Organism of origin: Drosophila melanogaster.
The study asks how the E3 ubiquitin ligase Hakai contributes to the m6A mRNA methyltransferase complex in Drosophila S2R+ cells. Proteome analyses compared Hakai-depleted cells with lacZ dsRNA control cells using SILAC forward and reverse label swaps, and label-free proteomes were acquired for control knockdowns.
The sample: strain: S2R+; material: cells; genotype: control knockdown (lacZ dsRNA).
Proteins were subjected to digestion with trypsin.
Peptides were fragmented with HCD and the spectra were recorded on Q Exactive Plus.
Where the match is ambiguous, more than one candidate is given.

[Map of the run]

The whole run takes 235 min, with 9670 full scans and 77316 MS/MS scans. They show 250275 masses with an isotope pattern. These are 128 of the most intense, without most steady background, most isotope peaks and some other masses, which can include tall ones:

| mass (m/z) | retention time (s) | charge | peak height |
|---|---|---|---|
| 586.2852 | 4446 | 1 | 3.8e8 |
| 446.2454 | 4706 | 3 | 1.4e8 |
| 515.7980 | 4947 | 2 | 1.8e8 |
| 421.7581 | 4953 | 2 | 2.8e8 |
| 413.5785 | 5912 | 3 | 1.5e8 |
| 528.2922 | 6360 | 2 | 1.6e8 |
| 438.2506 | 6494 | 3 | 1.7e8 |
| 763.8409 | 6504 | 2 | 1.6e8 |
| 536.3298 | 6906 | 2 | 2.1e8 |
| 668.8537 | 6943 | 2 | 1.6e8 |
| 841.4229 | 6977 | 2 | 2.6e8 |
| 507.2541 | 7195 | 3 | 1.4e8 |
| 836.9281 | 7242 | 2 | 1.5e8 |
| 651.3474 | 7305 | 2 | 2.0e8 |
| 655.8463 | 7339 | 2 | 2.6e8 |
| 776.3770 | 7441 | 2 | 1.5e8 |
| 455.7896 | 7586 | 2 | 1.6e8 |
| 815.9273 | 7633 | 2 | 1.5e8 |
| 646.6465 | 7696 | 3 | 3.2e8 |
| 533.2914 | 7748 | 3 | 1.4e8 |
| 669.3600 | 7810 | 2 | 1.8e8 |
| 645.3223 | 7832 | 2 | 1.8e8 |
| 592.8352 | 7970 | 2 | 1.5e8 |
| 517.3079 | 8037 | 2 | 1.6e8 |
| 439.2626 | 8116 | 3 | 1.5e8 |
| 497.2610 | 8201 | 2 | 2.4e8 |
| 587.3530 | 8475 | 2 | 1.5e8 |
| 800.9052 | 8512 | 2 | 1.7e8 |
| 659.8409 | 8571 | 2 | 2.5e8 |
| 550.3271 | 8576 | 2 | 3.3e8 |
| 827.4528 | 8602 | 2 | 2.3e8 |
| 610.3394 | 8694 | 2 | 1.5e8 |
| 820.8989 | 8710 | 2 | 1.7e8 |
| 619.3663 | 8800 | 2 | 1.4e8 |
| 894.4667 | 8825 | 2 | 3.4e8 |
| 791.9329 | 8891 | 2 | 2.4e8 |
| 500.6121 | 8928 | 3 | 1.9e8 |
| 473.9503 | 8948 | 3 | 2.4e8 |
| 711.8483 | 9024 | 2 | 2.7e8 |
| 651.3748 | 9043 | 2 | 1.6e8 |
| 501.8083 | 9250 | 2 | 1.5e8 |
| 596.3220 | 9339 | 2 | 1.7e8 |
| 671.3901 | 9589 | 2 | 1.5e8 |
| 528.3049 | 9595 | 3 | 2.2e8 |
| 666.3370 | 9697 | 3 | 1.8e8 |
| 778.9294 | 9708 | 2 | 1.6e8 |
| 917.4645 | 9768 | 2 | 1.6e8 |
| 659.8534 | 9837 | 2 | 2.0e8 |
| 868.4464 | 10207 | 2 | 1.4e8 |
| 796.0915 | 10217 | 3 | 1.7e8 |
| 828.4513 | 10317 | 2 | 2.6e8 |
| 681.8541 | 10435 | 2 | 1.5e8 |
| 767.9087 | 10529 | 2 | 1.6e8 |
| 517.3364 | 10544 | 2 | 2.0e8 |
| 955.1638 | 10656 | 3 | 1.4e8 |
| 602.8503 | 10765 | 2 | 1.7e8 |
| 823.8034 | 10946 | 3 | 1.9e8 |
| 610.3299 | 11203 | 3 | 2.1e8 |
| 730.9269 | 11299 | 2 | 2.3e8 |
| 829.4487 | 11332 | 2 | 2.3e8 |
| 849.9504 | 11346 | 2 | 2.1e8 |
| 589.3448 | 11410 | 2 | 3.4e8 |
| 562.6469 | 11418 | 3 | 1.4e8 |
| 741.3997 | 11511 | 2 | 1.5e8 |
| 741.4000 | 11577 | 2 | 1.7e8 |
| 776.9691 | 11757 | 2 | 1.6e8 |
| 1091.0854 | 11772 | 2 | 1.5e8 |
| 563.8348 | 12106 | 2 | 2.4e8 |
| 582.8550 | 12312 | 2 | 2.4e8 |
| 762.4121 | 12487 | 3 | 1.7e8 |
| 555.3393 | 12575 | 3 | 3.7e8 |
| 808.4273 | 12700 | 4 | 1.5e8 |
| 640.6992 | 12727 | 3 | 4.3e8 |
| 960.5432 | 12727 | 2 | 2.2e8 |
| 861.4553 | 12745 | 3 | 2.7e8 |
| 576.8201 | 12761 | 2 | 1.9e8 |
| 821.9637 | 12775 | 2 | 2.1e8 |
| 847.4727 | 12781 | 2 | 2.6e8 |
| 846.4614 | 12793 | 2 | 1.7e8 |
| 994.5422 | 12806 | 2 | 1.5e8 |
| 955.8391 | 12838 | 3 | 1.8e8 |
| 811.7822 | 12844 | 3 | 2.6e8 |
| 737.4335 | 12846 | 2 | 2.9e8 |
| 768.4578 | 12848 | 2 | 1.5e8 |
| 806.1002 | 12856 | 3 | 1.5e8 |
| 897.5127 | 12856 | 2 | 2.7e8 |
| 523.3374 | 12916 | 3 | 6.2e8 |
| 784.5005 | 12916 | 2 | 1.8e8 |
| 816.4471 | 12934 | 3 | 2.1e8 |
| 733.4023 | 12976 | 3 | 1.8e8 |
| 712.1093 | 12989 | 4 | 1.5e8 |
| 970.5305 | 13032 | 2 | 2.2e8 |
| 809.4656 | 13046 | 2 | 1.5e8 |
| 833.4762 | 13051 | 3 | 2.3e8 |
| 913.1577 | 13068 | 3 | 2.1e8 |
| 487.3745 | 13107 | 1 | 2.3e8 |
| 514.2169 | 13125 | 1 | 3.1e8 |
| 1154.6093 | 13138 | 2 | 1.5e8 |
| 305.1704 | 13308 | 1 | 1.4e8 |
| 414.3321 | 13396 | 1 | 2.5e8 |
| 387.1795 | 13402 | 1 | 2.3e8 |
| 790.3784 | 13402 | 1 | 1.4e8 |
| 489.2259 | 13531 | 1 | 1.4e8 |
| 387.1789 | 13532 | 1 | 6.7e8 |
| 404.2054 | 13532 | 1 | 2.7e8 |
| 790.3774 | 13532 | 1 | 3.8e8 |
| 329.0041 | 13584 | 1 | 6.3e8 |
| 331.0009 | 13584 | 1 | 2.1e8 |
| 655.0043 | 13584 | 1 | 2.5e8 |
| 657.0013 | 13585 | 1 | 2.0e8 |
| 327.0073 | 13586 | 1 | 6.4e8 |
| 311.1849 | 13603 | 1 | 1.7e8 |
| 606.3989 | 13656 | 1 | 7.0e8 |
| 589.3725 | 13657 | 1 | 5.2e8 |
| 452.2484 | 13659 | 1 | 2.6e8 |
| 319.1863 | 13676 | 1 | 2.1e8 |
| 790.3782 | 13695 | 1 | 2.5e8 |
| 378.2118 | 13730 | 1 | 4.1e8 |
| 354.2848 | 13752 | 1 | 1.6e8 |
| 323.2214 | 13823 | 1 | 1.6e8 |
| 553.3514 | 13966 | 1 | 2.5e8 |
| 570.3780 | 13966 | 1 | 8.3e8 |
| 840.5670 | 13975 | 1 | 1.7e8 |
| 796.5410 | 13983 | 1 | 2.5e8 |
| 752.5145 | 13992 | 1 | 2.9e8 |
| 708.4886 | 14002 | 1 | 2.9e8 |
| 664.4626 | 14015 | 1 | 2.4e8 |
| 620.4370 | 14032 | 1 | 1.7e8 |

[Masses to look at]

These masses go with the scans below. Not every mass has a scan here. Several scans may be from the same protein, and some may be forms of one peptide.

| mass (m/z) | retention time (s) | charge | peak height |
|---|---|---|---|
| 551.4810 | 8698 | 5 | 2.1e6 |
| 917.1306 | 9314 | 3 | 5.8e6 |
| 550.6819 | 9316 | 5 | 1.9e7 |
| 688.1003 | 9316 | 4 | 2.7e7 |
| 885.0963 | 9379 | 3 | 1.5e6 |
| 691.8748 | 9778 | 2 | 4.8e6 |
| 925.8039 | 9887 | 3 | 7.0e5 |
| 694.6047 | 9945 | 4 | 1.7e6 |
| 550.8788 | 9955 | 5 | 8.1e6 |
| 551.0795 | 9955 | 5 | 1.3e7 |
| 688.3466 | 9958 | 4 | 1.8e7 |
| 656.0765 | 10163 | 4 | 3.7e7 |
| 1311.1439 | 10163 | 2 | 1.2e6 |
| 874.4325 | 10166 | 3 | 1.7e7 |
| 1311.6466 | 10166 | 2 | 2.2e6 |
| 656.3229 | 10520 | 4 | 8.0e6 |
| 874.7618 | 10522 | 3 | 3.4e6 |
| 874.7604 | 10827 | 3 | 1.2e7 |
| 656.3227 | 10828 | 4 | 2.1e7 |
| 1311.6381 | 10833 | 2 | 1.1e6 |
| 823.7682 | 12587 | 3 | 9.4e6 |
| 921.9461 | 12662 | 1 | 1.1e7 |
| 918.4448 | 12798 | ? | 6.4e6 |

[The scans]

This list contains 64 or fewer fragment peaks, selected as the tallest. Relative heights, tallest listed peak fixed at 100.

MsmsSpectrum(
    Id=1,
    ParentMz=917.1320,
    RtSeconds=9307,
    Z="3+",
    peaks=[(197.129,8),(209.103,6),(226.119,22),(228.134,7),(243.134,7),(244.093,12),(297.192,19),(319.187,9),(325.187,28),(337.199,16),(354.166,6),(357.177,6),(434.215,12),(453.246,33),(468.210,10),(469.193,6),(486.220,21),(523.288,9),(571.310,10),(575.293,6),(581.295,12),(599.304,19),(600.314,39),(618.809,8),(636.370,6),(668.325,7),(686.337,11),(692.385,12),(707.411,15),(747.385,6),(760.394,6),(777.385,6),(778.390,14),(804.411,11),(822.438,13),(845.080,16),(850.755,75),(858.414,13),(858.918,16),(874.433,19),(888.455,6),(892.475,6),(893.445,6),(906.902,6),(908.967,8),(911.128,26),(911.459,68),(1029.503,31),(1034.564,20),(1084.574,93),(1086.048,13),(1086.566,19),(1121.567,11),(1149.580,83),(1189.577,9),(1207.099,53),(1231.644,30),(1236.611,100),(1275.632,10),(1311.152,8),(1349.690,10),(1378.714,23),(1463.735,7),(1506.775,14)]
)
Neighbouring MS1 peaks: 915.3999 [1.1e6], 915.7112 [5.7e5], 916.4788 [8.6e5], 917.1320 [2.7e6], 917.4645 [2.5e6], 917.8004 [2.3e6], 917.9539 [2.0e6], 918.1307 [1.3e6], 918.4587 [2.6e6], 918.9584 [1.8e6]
Proposed sequence: KAHNGALPRPWNEEDANSFLEVVR
P(correct): 90%
From: E1 ubiquitin-activating enzyme (Uba1, Q8T0L3)
Annotated peaks: 1149.580 is y10 | 850.755 is y22+++ | 911.459 is p-NH3+++ | 1207.099 is y21++ | 1029.503 is y17++ | 911.128 is p-H2O+++ | 1034.564 is y9 | 874.433 is y23+++ | 858.918 is b15++ M+1 | 337.199 is b3 | 858.414 is b15++ | 1086.048 is y18++ | 434.215 is b4-NH3 | 692.385 is b7 | 1121.567 is y19++ | 1275.632 is y22++ | 319.187 is b3-H2O | 1311.152 is y23++ | 575.293 is y10++

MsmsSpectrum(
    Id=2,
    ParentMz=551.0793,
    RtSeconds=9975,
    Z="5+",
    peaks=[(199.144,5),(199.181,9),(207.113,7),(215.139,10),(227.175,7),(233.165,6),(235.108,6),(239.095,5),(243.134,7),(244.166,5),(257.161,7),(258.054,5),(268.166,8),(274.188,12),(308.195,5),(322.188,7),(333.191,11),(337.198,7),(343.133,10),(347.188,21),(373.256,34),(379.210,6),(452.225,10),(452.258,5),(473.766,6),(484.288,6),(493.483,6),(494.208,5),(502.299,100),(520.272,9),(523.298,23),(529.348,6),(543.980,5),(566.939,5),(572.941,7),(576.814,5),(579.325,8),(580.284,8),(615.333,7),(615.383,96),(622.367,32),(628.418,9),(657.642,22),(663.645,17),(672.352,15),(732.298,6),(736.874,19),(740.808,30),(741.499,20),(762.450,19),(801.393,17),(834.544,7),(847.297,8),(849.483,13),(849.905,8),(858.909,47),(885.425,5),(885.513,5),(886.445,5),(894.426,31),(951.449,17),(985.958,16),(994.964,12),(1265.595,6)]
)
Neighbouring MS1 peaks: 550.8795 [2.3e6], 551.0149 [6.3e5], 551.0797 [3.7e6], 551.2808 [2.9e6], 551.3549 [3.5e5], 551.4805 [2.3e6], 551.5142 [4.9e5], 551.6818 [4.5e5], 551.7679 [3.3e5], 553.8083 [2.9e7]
Proposed sequence: KAHN[Deamidated]GALPRPWNEEDANSFLEVVR with an M+1 precursor
P(correct): 90%
From: E1 ubiquitin-activating enzyme (Uba1, Q8T0L3)
Annotated peaks: 502.299 is y4 | 615.383 is y5 | 858.909 is b15++ | 373.256 is y3 | 894.426 is b16++ | 347.188 is b7++ | 762.450 is y6 | 736.874 is b13++ | 663.645 is b18+++ | 951.449 is b17++ | 801.393 is b14++ | 985.958 is b18-H2O++ | 672.352 is b12++ | 849.483 is y7 | 994.964 is b18++ | 274.188 is y2 | 452.225 is b4 | 215.139 is int LE-CO | 580.284 is b6 | 849.905 is b15-H2O++ | 572.941 is b15+++ | 243.134 is int LE | 337.198 is b3 | 615.333 is b11++ | 257.161 is y2-NH3 | 207.113 is int SF-CO | 484.288 is y4-H2O | 235.108 is int SF | 473.766 is b9++ | 199.144 is int VV | 308.195 is y5++ | 885.425 is b16-H2O++

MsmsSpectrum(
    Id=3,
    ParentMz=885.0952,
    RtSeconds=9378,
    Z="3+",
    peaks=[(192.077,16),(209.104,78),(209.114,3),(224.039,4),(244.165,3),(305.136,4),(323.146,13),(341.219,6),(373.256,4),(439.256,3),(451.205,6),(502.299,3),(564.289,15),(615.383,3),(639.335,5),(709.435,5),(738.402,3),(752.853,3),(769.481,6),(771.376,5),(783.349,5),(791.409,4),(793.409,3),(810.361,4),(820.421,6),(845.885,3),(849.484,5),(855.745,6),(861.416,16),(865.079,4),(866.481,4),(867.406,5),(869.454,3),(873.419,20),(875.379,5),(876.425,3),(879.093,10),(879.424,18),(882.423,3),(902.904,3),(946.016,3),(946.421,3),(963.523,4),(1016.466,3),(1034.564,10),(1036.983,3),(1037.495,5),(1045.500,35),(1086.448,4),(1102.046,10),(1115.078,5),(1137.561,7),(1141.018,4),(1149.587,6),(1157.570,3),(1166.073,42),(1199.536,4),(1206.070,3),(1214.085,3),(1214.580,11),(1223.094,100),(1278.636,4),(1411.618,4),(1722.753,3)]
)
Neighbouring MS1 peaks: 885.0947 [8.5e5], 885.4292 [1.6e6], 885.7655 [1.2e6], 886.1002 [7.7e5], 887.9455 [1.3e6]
Against scan 1, the neutral mass is about 96.11 Da lighter. Recurring here: scan 1's y9 and y10. Shifted by that mass, divided by the ion's charge: that scan's b15++ to 810.361 (b14++ here).
Proposed sequence: AHNGALPRPW[Dioxidation]NEEDANSFLEVVR
P(correct): 80%
From: E1 ubiquitin-activating enzyme (Uba1, Q8T0L3), if the peptide is right
Annotated peaks: 1223.094 is y21++ | 209.104 is b2 | 1166.073 is y20++ | 1045.500 is y17++ | 879.424 is p-NH3+++ | 861.416 is y22+++ | 564.289 is b6 | 323.146 is b3 | 1214.580 is y21-NH3++ | 1102.046 is y18++ | 879.093 is p-H2O+++ | 1034.564 is y9 | 1137.561 is y19++ | 451.205 is b5 | 1149.587 is y10 | 849.484 is y7 | 373.256 is y3 | 810.361 is b14++ | 305.136 is b3-H2O | 963.523 is y8 | 1141.018 is b20++ | 1278.636 is y11 | 845.885 is b15++ | 752.853 is b13++ | 1036.983 is y17-NH3++ | 902.904 is b16++ | 946.421 is b17++ | 1157.570 is y20-NH3++ | 502.299 is y4 | 1214.085 is y21-H2O++ | 1722.753 is y14-NH3 | 615.383 is y5

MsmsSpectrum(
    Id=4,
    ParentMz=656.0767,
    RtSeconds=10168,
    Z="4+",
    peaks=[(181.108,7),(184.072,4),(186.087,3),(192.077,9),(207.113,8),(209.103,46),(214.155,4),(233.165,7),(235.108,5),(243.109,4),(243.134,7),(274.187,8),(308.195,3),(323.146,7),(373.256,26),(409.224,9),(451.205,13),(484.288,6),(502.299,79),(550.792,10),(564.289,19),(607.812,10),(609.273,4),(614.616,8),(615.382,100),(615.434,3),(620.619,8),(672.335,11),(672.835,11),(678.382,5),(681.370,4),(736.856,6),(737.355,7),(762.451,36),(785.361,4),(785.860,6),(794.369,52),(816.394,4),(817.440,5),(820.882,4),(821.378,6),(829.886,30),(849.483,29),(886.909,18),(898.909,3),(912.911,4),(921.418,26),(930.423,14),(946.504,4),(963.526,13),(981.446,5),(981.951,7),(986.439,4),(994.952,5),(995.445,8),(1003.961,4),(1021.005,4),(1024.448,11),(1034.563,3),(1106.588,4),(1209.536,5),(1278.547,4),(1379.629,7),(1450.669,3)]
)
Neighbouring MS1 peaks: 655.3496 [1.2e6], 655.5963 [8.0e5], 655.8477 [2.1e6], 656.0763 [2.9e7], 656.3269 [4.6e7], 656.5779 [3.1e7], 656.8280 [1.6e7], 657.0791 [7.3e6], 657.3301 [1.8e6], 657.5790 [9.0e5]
Against scan 1, the neutral mass is about 128.10 Da lighter. Recurring here: scan 1's y9. Shifted by that mass, divided by the ion's charge: that scan's b3 to 209.103 (b2 here), b7 to 564.289 (b6 here), b15++ to 794.369 (b14++ here).
Proposed sequence: AHNGALPRPWNEEDANSFLEVVR
P(correct): 99%
From: E1 ubiquitin-activating enzyme (Uba1, Q8T0L3)
Annotated peaks: 615.382 is y5 | 502.299 is y4 | 794.369 is b14++ | 209.103 is b2 | 762.451 is y6 | 829.886 is b15++ | 849.483 is y7 | 373.256 is y3 | 921.418 is b17-H2O++ | 564.289 is b6 | 886.909 is b16++ | 930.423 is b17++ | 963.526 is y8 | 451.205 is b5 | 672.835 is b12++ M+1 | 672.335 is b12++ | 607.812 is b11++ | 550.792 is b10++ | 409.224 is b8++ | 620.619 is b17+++ | 274.187 is y2 | 995.445 is b18-NH3++ | 207.113 is int SF-CO | 243.134 is int LE | 737.355 is b13++ M+1 | 323.146 is b3 | 181.108 is a2 | 821.378 is b15-NH3++ | 736.856 is b13++ | 484.288 is y4-H2O | 785.860 is b14-NH3++ | 994.952 is b18-H2O++ | 235.108 is int SF | 817.440 is b8 | 816.394 is b22+++ | 1003.961 is b18++ | 785.361 is b14-H2O++ | 243.109 is int NGA | 946.504 is y8-NH3 | 820.882 is b15-H2O++ | 1034.563 is y9 | 186.087 is int AN | 308.195 is y5++

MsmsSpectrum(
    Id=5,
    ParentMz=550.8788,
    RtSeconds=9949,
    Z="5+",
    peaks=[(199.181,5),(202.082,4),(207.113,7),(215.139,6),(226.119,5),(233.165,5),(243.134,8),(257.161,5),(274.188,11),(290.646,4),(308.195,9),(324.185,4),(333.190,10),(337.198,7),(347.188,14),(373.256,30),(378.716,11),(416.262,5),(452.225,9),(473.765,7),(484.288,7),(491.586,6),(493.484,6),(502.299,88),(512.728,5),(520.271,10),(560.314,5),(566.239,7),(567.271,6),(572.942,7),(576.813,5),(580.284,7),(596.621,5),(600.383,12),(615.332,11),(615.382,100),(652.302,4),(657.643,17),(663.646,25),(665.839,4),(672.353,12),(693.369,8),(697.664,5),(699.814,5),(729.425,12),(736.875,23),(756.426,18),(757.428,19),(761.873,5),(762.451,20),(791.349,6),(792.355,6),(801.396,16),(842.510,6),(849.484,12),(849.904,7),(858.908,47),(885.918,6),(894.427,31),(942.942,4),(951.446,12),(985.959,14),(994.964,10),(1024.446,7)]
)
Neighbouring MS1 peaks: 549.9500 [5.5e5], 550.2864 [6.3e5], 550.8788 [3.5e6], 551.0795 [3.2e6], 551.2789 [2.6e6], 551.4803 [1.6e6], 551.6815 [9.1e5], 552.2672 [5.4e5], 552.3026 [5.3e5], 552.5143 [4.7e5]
Against scan 1, this peptide measures about 0.98 Da heavier. Shared peaks include scan 1's b3. Moved by the same mass, divided by the ion's charge: scan 1's b7 to 693.369, b15++ to 858.908.
Proposed sequence: KAHN[Deamidated]GALPRPWNEEDANSFLEVVR
P(correct): 98%
From: E1 ubiquitin-activating enzyme (Uba1, Q8T0L3)
Annotated peaks: 615.382 is y5 | 502.299 is y4 | 858.908 is b15++ | 894.427 is b16++ | 373.256 is y3 | 663.646 is b18+++ | 736.875 is b13++ | 762.451 is y6 | 801.396 is b14++ | 985.959 is b18-H2O++ | 347.188 is b7++ | 849.484 is y7 | 951.446 is b17++ | 672.353 is b12++ | 274.188 is y2 | 615.332 is b11++ | 994.964 is b18++ | 452.225 is b4 | 308.195 is y5++ | 693.369 is b7 | 243.134 is int LE | 572.942 is b15+++ | 484.288 is y4-H2O | 337.198 is b3 | 473.765 is b9++ | 849.904 is b15-H2O++ | 580.284 is b6 | 885.918 is b16-NH3++ | 491.586 is b13+++ | 215.139 is int LE-CO | 596.621 is b16+++ | 257.161 is y2-NH3 | 202.082 is int NS | 290.646 is b6++ | 942.942 is b17-NH3++

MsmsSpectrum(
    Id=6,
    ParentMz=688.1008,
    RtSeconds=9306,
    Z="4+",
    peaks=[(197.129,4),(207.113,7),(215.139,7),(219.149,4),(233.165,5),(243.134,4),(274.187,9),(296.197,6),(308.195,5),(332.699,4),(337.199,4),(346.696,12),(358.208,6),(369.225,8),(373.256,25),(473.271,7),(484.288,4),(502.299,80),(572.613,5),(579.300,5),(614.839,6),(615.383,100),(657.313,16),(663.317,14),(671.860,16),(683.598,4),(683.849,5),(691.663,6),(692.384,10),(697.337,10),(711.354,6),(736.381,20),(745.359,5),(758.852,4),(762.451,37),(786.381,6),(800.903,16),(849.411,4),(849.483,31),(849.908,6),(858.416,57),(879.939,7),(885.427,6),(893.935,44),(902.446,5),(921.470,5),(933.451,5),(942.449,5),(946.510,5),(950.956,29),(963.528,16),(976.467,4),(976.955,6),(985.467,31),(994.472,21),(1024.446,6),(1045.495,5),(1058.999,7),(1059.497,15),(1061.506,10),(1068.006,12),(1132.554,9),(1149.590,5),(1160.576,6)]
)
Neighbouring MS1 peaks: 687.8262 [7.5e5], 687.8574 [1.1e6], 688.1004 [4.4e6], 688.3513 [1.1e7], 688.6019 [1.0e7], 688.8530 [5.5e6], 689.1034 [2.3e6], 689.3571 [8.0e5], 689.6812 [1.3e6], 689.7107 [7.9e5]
The same neutral mass as scan 1, in a different charge state and at about the same time. Shared peaks include that scan's b3, b7, b15++ and y10.
Proposed sequence: KAHNGALPRPWNEEDANSFLEVVR
P(correct): 99%
From: E1 ubiquitin-activating enzyme (Uba1, Q8T0L3)
Annotated peaks: 615.383 is y5 | 502.299 is y4 | 858.416 is b15++ | 893.935 is b16++ | 762.451 is y6 | 849.483 is y7 | 985.467 is b18-H2O++ | 950.956 is b17++ | 373.256 is y3 | 994.472 is b18++ | 736.381 is b13++ | 800.903 is b14++ | 671.860 is b12++ | 963.528 is y8 | 1059.497 is b19-NH3++ | 663.317 is b18+++ | 346.696 is b7++ | 1068.006 is b19++ | 692.384 is b7 | 1132.554 is y10-NH3 | 274.187 is y2 | 1058.999 is b19-H2O++ | 473.271 is b9++ | 849.908 is b15-NH3++ | 885.427 is b16-NH3++ | 614.839 is b11++ | 579.300 is b6 | 942.449 is b17-NH3++ | 1149.590 is y10 | 308.195 is y5++ | 572.613 is b15+++ | 683.849 is p-NH3++++ | 849.411 is b15-H2O++ | 243.134 is int LE | 484.288 is y4-H2O | 337.199 is b3 | 683.598 is p-H2O++++
Apparently also in the isolation window: ITVFQSC[Nethylmaleimide]LPNK (2+, m/z 687.86): 215.139 is b2 | 358.208 is y3 | 786.381 is y6 | 1061.506 is y8 | 1160.576 is y9

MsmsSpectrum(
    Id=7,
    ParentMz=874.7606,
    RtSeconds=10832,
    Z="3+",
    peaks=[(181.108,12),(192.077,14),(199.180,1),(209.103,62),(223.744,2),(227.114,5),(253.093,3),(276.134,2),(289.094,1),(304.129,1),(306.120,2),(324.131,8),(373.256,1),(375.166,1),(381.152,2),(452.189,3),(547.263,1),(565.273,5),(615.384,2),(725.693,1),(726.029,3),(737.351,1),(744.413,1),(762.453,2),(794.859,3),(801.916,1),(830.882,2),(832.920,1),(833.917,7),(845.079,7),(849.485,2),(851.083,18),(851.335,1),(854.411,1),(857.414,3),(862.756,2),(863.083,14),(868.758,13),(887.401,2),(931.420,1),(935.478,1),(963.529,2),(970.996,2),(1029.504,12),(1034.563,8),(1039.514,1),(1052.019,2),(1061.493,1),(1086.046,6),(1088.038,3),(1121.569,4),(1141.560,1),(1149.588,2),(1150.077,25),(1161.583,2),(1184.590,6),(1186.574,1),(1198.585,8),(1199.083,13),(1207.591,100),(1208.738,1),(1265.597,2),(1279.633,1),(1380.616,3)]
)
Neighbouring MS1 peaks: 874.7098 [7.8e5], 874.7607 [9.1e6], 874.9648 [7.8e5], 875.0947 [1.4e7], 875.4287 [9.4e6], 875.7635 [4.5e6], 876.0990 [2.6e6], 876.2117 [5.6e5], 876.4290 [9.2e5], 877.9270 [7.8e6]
Relative to scan 4, the neutral mass is about 0.98 Da heavier. The peaks in common include that scan's b2, y3, y5, y6, y7, y8 and y9. Shifted by that mass, divided by the ion's charge: scan 4's b3 to 324.131, b5 to 452.189, b6 to 565.273, b13++ to 737.351, b14++ to 794.859.
Proposed sequence: AHN[Deamidated]GALPRPWNEEDANSFLEVVR
P(correct): 99%
From: E1 ubiquitin-activating enzyme (Uba1, Q8T0L3)
Annotated peaks: 1207.591 is y21++ | 209.103 is b2 | 1150.077 is y20++ | 851.083 is y22+++ | 1199.083 is y21-NH3++ | 868.758 is p-H2O+++ | 181.108 is a2 | 1029.504 is y17++ | 324.131 is b3 | 1034.563 is y9 | 1198.585 is b11-NH3 | 1086.046 is y18++ | 565.273 is b6 | 1121.569 is y19++ | 794.859 is b14++ | 452.189 is b5 | 253.093 is int HN[Deamidated] | 1149.588 is y10 | 849.485 is y7 | 963.529 is y8 | 762.453 is y6 | 381.152 is b4 | 615.384 is y5 | 306.120 is b3-H2O | 887.401 is b16++ | 737.351 is b13++ | 373.256 is y3 | 1141.560 is y20-NH3++ | 547.263 is b6-H2O

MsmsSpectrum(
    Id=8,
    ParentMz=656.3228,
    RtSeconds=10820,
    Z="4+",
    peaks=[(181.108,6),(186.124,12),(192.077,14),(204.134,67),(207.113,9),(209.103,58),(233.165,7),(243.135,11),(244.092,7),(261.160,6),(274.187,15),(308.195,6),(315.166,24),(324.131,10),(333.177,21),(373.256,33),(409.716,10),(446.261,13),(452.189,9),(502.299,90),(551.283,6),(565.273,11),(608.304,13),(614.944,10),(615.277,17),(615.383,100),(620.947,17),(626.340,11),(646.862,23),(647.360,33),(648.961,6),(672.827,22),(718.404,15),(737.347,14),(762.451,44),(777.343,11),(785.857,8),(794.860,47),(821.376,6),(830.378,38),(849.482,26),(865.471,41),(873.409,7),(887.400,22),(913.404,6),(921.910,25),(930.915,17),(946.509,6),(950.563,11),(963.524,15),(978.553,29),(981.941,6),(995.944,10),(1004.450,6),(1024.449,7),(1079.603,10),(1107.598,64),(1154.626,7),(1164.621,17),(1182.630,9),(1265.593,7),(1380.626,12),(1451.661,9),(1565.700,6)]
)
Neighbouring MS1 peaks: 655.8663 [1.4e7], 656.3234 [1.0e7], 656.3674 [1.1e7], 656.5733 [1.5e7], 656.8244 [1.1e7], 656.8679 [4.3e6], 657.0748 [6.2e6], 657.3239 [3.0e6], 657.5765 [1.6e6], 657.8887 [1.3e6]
Same neutral mass as scan 7, in a different charge state and at about the same time. Recurring here: that scan's b13++, b14++, b16++, y3, y5, y6, y7 and y8.
Proposed sequence: AHN[Deamidated]GALPRPWNEEDANSFLEVVR
P(correct): 98%
From: E1 ubiquitin-activating enzyme (Uba1, Q8T0L3)
Annotated peaks: 615.383 is y5 | 502.299 is y4 | 209.103 is b2 | 794.860 is b14++ | 762.451 is y6 | 830.378 is b15++ | 373.256 is y3 | 849.482 is y7 | 921.910 is b17-H2O++ | 887.400 is b16++ | 672.827 is b12++ | 930.915 is b17++ | 620.947 is b17+++ | 274.187 is y2 | 963.524 is y8 | 737.347 is b13++ | 608.304 is b11++ | 565.273 is b6 | 243.135 is int LE | 409.716 is b8++ | 995.944 is b18-NH3++ | 324.131 is b3 | 452.189 is b5 | 785.857 is b14-H2O++ | 244.092 is int NE | 233.165 is int FL-CO | 308.195 is y5++ | 821.376 is b15-H2O++ | 1004.450 is b18++ | 261.160 is int FL | 181.108 is a2 | 551.283 is b10++

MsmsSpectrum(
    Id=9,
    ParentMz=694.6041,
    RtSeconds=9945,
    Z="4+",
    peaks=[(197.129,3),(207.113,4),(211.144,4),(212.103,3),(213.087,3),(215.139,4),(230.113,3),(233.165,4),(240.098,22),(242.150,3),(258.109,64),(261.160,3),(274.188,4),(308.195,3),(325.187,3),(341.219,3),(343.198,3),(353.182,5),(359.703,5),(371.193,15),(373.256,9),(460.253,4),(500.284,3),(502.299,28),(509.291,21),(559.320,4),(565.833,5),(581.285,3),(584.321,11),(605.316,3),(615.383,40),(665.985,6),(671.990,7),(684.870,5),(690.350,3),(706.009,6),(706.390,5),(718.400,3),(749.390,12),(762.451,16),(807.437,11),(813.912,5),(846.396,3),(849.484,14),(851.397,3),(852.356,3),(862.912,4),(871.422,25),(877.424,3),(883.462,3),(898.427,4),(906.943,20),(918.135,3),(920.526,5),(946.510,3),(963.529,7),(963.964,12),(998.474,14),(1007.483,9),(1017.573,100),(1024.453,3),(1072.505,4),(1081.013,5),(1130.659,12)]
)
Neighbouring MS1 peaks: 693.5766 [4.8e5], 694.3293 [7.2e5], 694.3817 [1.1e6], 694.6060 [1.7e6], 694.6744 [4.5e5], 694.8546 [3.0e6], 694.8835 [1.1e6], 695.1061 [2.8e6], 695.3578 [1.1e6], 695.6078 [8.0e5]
Proposed sequence: [Delta:H(2)C(2)]-KAHNGALPRPWNEEDANSFLEVVR
P(correct): 30%
From: E1 ubiquitin-activating enzyme (Uba1, Q8T0L3), if the peptide is right
Annotated peaks: 615.383 is y5 | 502.299 is y4 | 871.422 is b15++ | 906.943 is b16++ | 762.451 is y6 | 849.484 is y7 | 998.474 is b18-H2O++ | 963.964 is b17++ | 749.390 is b13++ | 373.256 is y3 | 1007.483 is b18++ | 671.990 is b18+++ | 963.529 is y8 | 1081.013 is b19++ | 359.703 is b7++ | 813.912 is b14++ | 684.870 is b12++ | 1072.505 is b19-NH3++ | 233.165 is int FL-CO | 898.427 is b16-NH3++ | 274.188 is y2 | 862.912 is b15-NH3++ | 211.144 is int LP | 605.316 is b6 | 242.150 is int GAL | 581.285 is b15+++ | 261.160 is int FL | 308.195 is y5++ | 690.350 is p-NH3++++ | 718.400 is b7

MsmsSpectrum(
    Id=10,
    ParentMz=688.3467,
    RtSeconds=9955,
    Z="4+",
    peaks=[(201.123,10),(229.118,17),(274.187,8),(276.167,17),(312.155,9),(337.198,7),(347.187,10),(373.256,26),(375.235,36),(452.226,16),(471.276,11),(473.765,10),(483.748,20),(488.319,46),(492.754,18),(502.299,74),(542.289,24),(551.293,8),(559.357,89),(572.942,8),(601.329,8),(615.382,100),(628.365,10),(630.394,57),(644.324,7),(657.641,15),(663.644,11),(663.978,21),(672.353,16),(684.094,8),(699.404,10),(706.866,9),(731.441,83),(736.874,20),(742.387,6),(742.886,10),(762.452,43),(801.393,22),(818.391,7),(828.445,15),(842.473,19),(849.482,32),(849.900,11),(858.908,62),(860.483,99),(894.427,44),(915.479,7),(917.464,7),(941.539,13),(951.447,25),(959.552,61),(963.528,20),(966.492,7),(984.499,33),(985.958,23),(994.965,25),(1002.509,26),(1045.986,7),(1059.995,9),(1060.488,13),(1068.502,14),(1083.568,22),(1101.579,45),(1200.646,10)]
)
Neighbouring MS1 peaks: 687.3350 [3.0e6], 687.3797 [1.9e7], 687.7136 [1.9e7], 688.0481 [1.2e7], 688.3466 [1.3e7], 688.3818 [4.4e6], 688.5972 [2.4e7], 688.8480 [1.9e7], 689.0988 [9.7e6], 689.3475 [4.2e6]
The same neutral mass as scan 5, at another charge and at about the same time. The peaks in common include scan 5's b18++, b18+++, y2, y3, y4, y5, y6 and y7.
Proposed sequence: KAHN[Deamidated]GALPRPWNEEDANSFLEVVR
P(correct): 95%
From: E1 ubiquitin-activating enzyme (Uba1, Q8T0L3)
Annotated peaks: 615.382 is y5 | 502.299 is y4 | 858.908 is b15++ | 894.427 is b16++ | 762.452 is y6 | 849.482 is y7 | 373.256 is y3 | 951.447 is b17++ | 994.965 is b18++ | 985.958 is b18-H2O++ | 801.393 is b14++ | 663.978 is b18+++ M+1 | 736.874 is b13++ | 963.528 is y8 | 229.118 is int EV | 452.226 is b4 | 672.353 is b12++ | 1068.502 is b19++ | 1060.488 is b19-NH3++ M+1 | 849.900 is b15-H2O++ | 663.644 is b18+++ | 473.765 is b9++ | 347.187 is b7++ | 201.123 is int EV-CO | 1059.995 is b19-NH3++ | 572.942 is b15+++ | 684.094 is p-NH3++++ | 274.187 is y2 | 337.198 is b3 | 917.464 is p+++

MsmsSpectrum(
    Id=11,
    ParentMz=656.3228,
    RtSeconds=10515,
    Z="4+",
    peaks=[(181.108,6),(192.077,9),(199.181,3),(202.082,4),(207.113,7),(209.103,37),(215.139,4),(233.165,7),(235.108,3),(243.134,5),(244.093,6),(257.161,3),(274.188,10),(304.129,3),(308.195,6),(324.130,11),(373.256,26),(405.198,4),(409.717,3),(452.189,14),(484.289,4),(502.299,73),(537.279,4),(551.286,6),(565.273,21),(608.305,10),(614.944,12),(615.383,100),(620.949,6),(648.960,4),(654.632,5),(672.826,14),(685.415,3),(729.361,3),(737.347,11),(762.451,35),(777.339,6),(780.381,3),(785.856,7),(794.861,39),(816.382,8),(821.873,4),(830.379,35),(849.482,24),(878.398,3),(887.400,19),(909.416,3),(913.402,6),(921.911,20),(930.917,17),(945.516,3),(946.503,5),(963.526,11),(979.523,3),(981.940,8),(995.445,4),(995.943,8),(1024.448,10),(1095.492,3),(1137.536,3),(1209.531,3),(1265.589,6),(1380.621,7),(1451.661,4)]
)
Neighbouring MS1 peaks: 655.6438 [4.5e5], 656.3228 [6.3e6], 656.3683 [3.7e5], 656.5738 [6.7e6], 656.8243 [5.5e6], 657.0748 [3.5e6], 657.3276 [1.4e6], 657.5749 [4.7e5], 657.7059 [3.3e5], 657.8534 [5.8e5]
The same precursor as scan 8, but 5 min earlier. Recurring here: that scan's y2, y3, y4, y5, y5++, y6, y7 and y8.
Proposed sequence: AHN[Deamidated]GALPRPWNEEDANSFLEVVR
P(correct): 99%
From: E1 ubiquitin-activating enzyme (Uba1, Q8T0L3)
Annotated peaks: 615.383 is y5 | 502.299 is y4 | 794.861 is b14++ | 209.103 is b2 | 830.379 is b15++ | 762.451 is y6 | 373.256 is y3 | 849.482 is y7 | 565.273 is b6 | 921.911 is b17-H2O++ | 887.400 is b16++ | 930.917 is b17++ | 452.189 is b5 | 672.826 is b12++ | 324.130 is b3 | 737.347 is b13++ | 963.526 is y8 | 608.305 is b11++ | 274.188 is y2 | 995.943 is b18-NH3++ | 207.113 is int SF-CO | 785.856 is b14-H2O++ | 620.949 is b17+++ | 181.108 is a2 | 551.286 is b10++ | 308.195 is y5++ | 244.093 is int NE | 946.503 is y8-NH3 | 243.134 is int LE | 995.445 is b18-H2O++ | 215.139 is int LE-CO | 484.289 is y4-H2O | 537.279 is a6 | 202.082 is int NS | 821.873 is b15-NH3++ | 235.108 is int SF | 945.516 is y8-H2O | 878.398 is b16-H2O++ | 257.161 is y2-NH3 | 409.717 is b8++ | 780.381 is int PRPWNE

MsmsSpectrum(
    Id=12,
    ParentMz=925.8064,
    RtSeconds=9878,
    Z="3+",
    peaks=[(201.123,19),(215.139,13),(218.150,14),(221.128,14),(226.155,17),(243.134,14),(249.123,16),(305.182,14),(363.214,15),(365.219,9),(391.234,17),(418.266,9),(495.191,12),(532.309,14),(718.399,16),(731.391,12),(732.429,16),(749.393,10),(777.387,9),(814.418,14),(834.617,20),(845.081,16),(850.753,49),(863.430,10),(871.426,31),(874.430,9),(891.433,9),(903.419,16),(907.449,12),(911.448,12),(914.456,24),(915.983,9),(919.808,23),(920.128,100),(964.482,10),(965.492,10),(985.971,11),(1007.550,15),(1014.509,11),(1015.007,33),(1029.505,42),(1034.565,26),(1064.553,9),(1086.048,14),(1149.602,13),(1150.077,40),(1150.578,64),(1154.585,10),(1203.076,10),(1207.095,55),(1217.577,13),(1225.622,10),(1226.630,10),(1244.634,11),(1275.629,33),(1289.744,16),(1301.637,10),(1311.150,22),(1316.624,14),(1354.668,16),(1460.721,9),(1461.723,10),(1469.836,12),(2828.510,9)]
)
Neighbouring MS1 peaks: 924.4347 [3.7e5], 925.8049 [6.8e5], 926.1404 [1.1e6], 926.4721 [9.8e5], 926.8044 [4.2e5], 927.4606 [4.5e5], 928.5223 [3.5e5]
Proposed sequence: unidentified

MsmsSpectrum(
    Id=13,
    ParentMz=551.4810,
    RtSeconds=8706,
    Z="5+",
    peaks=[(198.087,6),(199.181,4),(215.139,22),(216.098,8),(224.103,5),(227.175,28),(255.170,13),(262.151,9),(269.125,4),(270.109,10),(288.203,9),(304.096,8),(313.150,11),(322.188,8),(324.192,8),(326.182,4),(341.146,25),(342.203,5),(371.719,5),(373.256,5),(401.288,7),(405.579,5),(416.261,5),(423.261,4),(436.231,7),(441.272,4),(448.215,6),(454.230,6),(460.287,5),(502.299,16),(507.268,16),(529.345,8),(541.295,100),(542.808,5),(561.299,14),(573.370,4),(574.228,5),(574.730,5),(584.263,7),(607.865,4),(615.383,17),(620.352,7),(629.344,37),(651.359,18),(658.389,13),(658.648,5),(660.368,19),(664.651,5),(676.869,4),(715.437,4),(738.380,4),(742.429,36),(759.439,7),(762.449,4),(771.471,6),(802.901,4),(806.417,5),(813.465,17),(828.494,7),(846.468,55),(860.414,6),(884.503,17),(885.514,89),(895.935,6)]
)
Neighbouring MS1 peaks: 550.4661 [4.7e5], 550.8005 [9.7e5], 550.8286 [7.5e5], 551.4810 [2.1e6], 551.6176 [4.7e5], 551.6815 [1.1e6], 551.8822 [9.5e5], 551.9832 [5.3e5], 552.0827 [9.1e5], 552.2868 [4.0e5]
Proposed sequence: KAHNGALPRPW[Trp->Kynurenin]NEEDANSFLEVVR
P(correct): 35%
From: E1 ubiquitin-activating enzyme (Uba1, Q8T0L3), if the peptide is right
Annotated peaks: 615.383 is y5 | 502.299 is y4 | 860.414 is b15++ | 895.935 is b16++ | 373.256 is y3 | 664.651 is b18+++ | 738.380 is b13++ | 762.449 is y6 | 802.901 is b14++

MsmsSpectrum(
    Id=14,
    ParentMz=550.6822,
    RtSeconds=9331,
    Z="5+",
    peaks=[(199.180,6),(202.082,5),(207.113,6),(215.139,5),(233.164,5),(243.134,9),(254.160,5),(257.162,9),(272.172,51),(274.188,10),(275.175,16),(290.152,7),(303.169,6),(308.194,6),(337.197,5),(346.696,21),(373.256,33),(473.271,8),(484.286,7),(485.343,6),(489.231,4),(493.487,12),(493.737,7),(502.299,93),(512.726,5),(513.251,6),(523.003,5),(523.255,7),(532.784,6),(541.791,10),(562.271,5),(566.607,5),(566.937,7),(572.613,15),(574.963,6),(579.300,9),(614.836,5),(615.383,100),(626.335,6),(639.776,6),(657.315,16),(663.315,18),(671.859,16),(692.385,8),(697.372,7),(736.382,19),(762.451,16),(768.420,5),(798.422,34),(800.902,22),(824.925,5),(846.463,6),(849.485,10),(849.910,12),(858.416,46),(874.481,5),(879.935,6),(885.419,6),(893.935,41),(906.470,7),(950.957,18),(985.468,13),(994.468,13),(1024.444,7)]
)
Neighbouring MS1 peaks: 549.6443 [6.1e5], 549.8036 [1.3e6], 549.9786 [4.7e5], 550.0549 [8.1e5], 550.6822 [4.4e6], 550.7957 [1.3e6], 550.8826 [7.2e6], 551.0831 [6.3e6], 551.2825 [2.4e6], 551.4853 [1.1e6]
Same neutral mass as scan 1, in a different charge state and at about the same time. Shared peaks include that scan's b3, b7 and b15++.
Proposed sequence: KAHNGALPRPWNEEDANSFLEVVR
P(correct): 99%
From: E1 ubiquitin-activating enzyme (Uba1, Q8T0L3)
Annotated peaks: 615.383 is y5 | 502.299 is y4 | 858.416 is b15++ | 893.935 is b16++ | 373.256 is y3 | 800.902 is b14++ | 346.696 is b7++ | 736.382 is b13++ | 663.315 is b18+++ | 950.957 is b17++ | 762.451 is y6 | 671.859 is b12++ | 572.613 is b15+++ | 985.468 is b18-H2O++ | 994.468 is b18++ | 849.910 is b15-NH3++ | 274.188 is y2 | 849.485 is y7 | 243.134 is int LE | 579.300 is b6 | 257.162 is y2-NH3 | 692.385 is b7 | 473.271 is b9++ | 290.152 is b6++ | 484.286 is y4-H2O | 885.419 is b16-NH3++ | 308.194 is y5++ | 202.082 is int NS | 614.836 is b11++ | 254.160 is int PR | 562.271 is b6-NH3 | 215.139 is int LE-CO | 337.197 is b3

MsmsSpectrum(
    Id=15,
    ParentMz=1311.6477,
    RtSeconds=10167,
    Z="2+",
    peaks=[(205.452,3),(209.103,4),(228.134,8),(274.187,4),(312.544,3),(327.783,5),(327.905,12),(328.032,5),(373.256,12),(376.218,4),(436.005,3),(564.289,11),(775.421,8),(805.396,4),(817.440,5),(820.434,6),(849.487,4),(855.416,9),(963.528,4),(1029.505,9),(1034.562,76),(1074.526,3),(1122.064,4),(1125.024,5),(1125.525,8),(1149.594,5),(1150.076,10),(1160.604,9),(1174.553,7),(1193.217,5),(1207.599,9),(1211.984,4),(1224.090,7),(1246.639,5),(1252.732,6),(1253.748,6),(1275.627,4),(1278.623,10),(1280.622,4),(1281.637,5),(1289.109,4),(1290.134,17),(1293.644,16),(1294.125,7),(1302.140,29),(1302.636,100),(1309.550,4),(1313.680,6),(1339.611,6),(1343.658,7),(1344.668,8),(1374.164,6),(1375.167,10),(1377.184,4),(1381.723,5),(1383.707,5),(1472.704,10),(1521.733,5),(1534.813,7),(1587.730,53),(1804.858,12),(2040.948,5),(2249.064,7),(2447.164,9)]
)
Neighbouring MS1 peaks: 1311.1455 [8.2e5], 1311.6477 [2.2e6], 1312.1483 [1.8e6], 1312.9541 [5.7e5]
Proposed sequence: AHNGALPRPWNEEDANSFLEVVR with an M+1 precursor
P(correct): 99%
From: E1 ubiquitin-activating enzyme (Uba1, Q8T0L3)
Annotated peaks: 1302.636 is p-NH3++ | 1034.562 is y9 | 1587.730 is b14 | 1302.140 is p-H2O++ | 373.256 is y3 | 1804.858 is y15 | 564.289 is b6 | 1472.704 is b13 | 1278.623 is y11 | 1150.076 is y20++ | 1029.505 is y17++ | 2447.164 is b22 | 1125.525 is b20++ M+1 | 1344.668 is b12 M+1 | 1224.090 is b22++ | 1343.658 is b12 | 1174.553 is b21++ | 817.440 is b8 | 1149.594 is y10 | 1125.024 is b20++ | 1521.733 is y13 | 963.528 is y8 | 274.187 is y2 | 1275.627 is y22++ | 209.103 is b2 | 849.487 is y7

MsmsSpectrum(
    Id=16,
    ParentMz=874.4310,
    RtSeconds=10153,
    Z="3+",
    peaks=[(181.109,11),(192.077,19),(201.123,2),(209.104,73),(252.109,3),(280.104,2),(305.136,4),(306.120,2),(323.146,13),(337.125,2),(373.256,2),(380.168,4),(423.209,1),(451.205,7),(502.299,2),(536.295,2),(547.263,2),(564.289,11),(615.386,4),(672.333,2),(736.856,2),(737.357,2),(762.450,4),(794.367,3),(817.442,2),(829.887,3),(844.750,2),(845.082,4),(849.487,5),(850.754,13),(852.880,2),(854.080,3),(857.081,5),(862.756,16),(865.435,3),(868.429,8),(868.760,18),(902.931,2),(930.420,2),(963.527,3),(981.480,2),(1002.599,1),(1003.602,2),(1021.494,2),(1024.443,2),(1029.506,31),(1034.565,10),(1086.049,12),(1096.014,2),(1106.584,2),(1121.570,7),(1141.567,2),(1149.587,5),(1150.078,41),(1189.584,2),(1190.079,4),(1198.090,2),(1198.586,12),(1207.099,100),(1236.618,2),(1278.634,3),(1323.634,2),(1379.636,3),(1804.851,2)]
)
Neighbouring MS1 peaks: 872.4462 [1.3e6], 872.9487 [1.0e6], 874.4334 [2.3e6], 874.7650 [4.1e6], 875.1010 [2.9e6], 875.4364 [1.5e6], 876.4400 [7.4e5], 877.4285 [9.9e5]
The same neutral mass as scan 4, at another charge and at about the same time. The peaks in common include that scan's b17++, y3, y4, y5, y6, y7, y8 and y9.
Proposed sequence: AHNGALPRPWNEEDANSFLEVVR
P(correct): 99%
From: E1 ubiquitin-activating enzyme (Uba1, Q8T0L3)
Annotated peaks: 1207.099 is y21++ | 209.104 is b2 | 1150.078 is y20++ | 1029.506 is y17++ | 868.760 is p-NH3+++ | 323.146 is b3 | 850.754 is y22+++ | 1086.049 is y18++ | 1198.586 is y21-NH3++ | 564.289 is b6 | 181.109 is a2 | 1034.565 is y9 | 868.429 is p-H2O+++ | 1121.570 is y19++ | 451.205 is b5 | 849.487 is y7 | 1149.587 is y10 | 380.168 is b4 | 762.450 is y6 | 615.386 is y5 | 305.136 is b3-H2O | 794.367 is b14++ | 963.527 is y8 | 1278.634 is y11 | 829.887 is b15++ | 252.109 is int HN | 737.357 is b13++ M+1 | 1141.567 is y20-NH3++ | 1198.090 is y21-H2O++ | 373.256 is y3 | 536.295 is a6 | 736.856 is b13++ | 1804.851 is y15 | 306.120 is b3-NH3 | 547.263 is b6-NH3 | 817.442 is b8 | 902.931 is y15++ | 672.333 is b12++ | 502.299 is y4 | 930.420 is b17++ | 423.209 is a5

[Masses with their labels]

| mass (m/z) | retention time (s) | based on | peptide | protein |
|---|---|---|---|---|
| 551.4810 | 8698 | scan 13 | KAHNGALPRPW[Trp->Kynurenin]NEEDANSFLEVVR (only a guess) | Uba1, if the peptide is right |
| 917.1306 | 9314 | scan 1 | KAHNGALPRPWNEEDANSFLEVVR | Uba1 |
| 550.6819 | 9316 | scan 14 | KAHNGALPRPWNEEDANSFLEVVR | Uba1 |
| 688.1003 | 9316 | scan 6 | KAHNGALPRPWNEEDANSFLEVVR | Uba1 |
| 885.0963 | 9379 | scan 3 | AHNGALPRPW[Dioxidation]NEEDANSFLEVVR (uncertain) | Uba1, if the peptide is right |
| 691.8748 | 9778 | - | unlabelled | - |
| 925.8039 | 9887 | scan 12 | unlabelled | - |
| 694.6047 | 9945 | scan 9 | [Delta:H(2)C(2)]-KAHNGALPRPWNEEDANSFLEVVR (only a guess) | Uba1, if the peptide is right |
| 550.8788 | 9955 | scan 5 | KAHN[Deamidated]GALPRPWNEEDANSFLEVVR | Uba1 |
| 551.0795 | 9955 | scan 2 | KAHN[Deamidated]GALPRPWNEEDANSFLEVVR with an M+1 precursor | Uba1 |
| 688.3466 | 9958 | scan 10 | KAHN[Deamidated]GALPRPWNEEDANSFLEVVR | Uba1 |
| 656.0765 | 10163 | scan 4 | AHNGALPRPWNEEDANSFLEVVR | Uba1 |
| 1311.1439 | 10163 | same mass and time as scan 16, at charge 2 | AHNGALPRPWNEEDANSFLEVVR | Uba1 |
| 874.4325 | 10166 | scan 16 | AHNGALPRPWNEEDANSFLEVVR | Uba1 |
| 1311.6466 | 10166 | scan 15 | AHNGALPRPWNEEDANSFLEVVR with an M+1 precursor | Uba1 |
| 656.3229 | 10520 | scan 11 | AHN[Deamidated]GALPRPWNEEDANSFLEVVR | Uba1 |
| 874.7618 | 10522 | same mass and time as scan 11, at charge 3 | AHN[Deamidated]GALPRPWNEEDANSFLEVVR | Uba1 |
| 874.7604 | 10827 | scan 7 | AHN[Deamidated]GALPRPWNEEDANSFLEVVR | Uba1 |
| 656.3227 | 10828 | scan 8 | AHN[Deamidated]GALPRPWNEEDANSFLEVVR | Uba1 |
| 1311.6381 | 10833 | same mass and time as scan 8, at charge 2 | AHN[Deamidated]GALPRPWNEEDANSFLEVVR | Uba1 |
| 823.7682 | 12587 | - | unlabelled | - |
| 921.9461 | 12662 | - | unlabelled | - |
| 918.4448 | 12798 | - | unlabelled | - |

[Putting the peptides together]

- Scans 1, 2, 4, 5, 6, 7, 8, 10, 11, 14, 15 and 16: 2 peptides of E1 ubiquitin-activating enzyme (Uba1, Q8T0L3). These scans cover residues 486-509 of its 1191 residues. Scans 3, 9 and 13 may belong here too.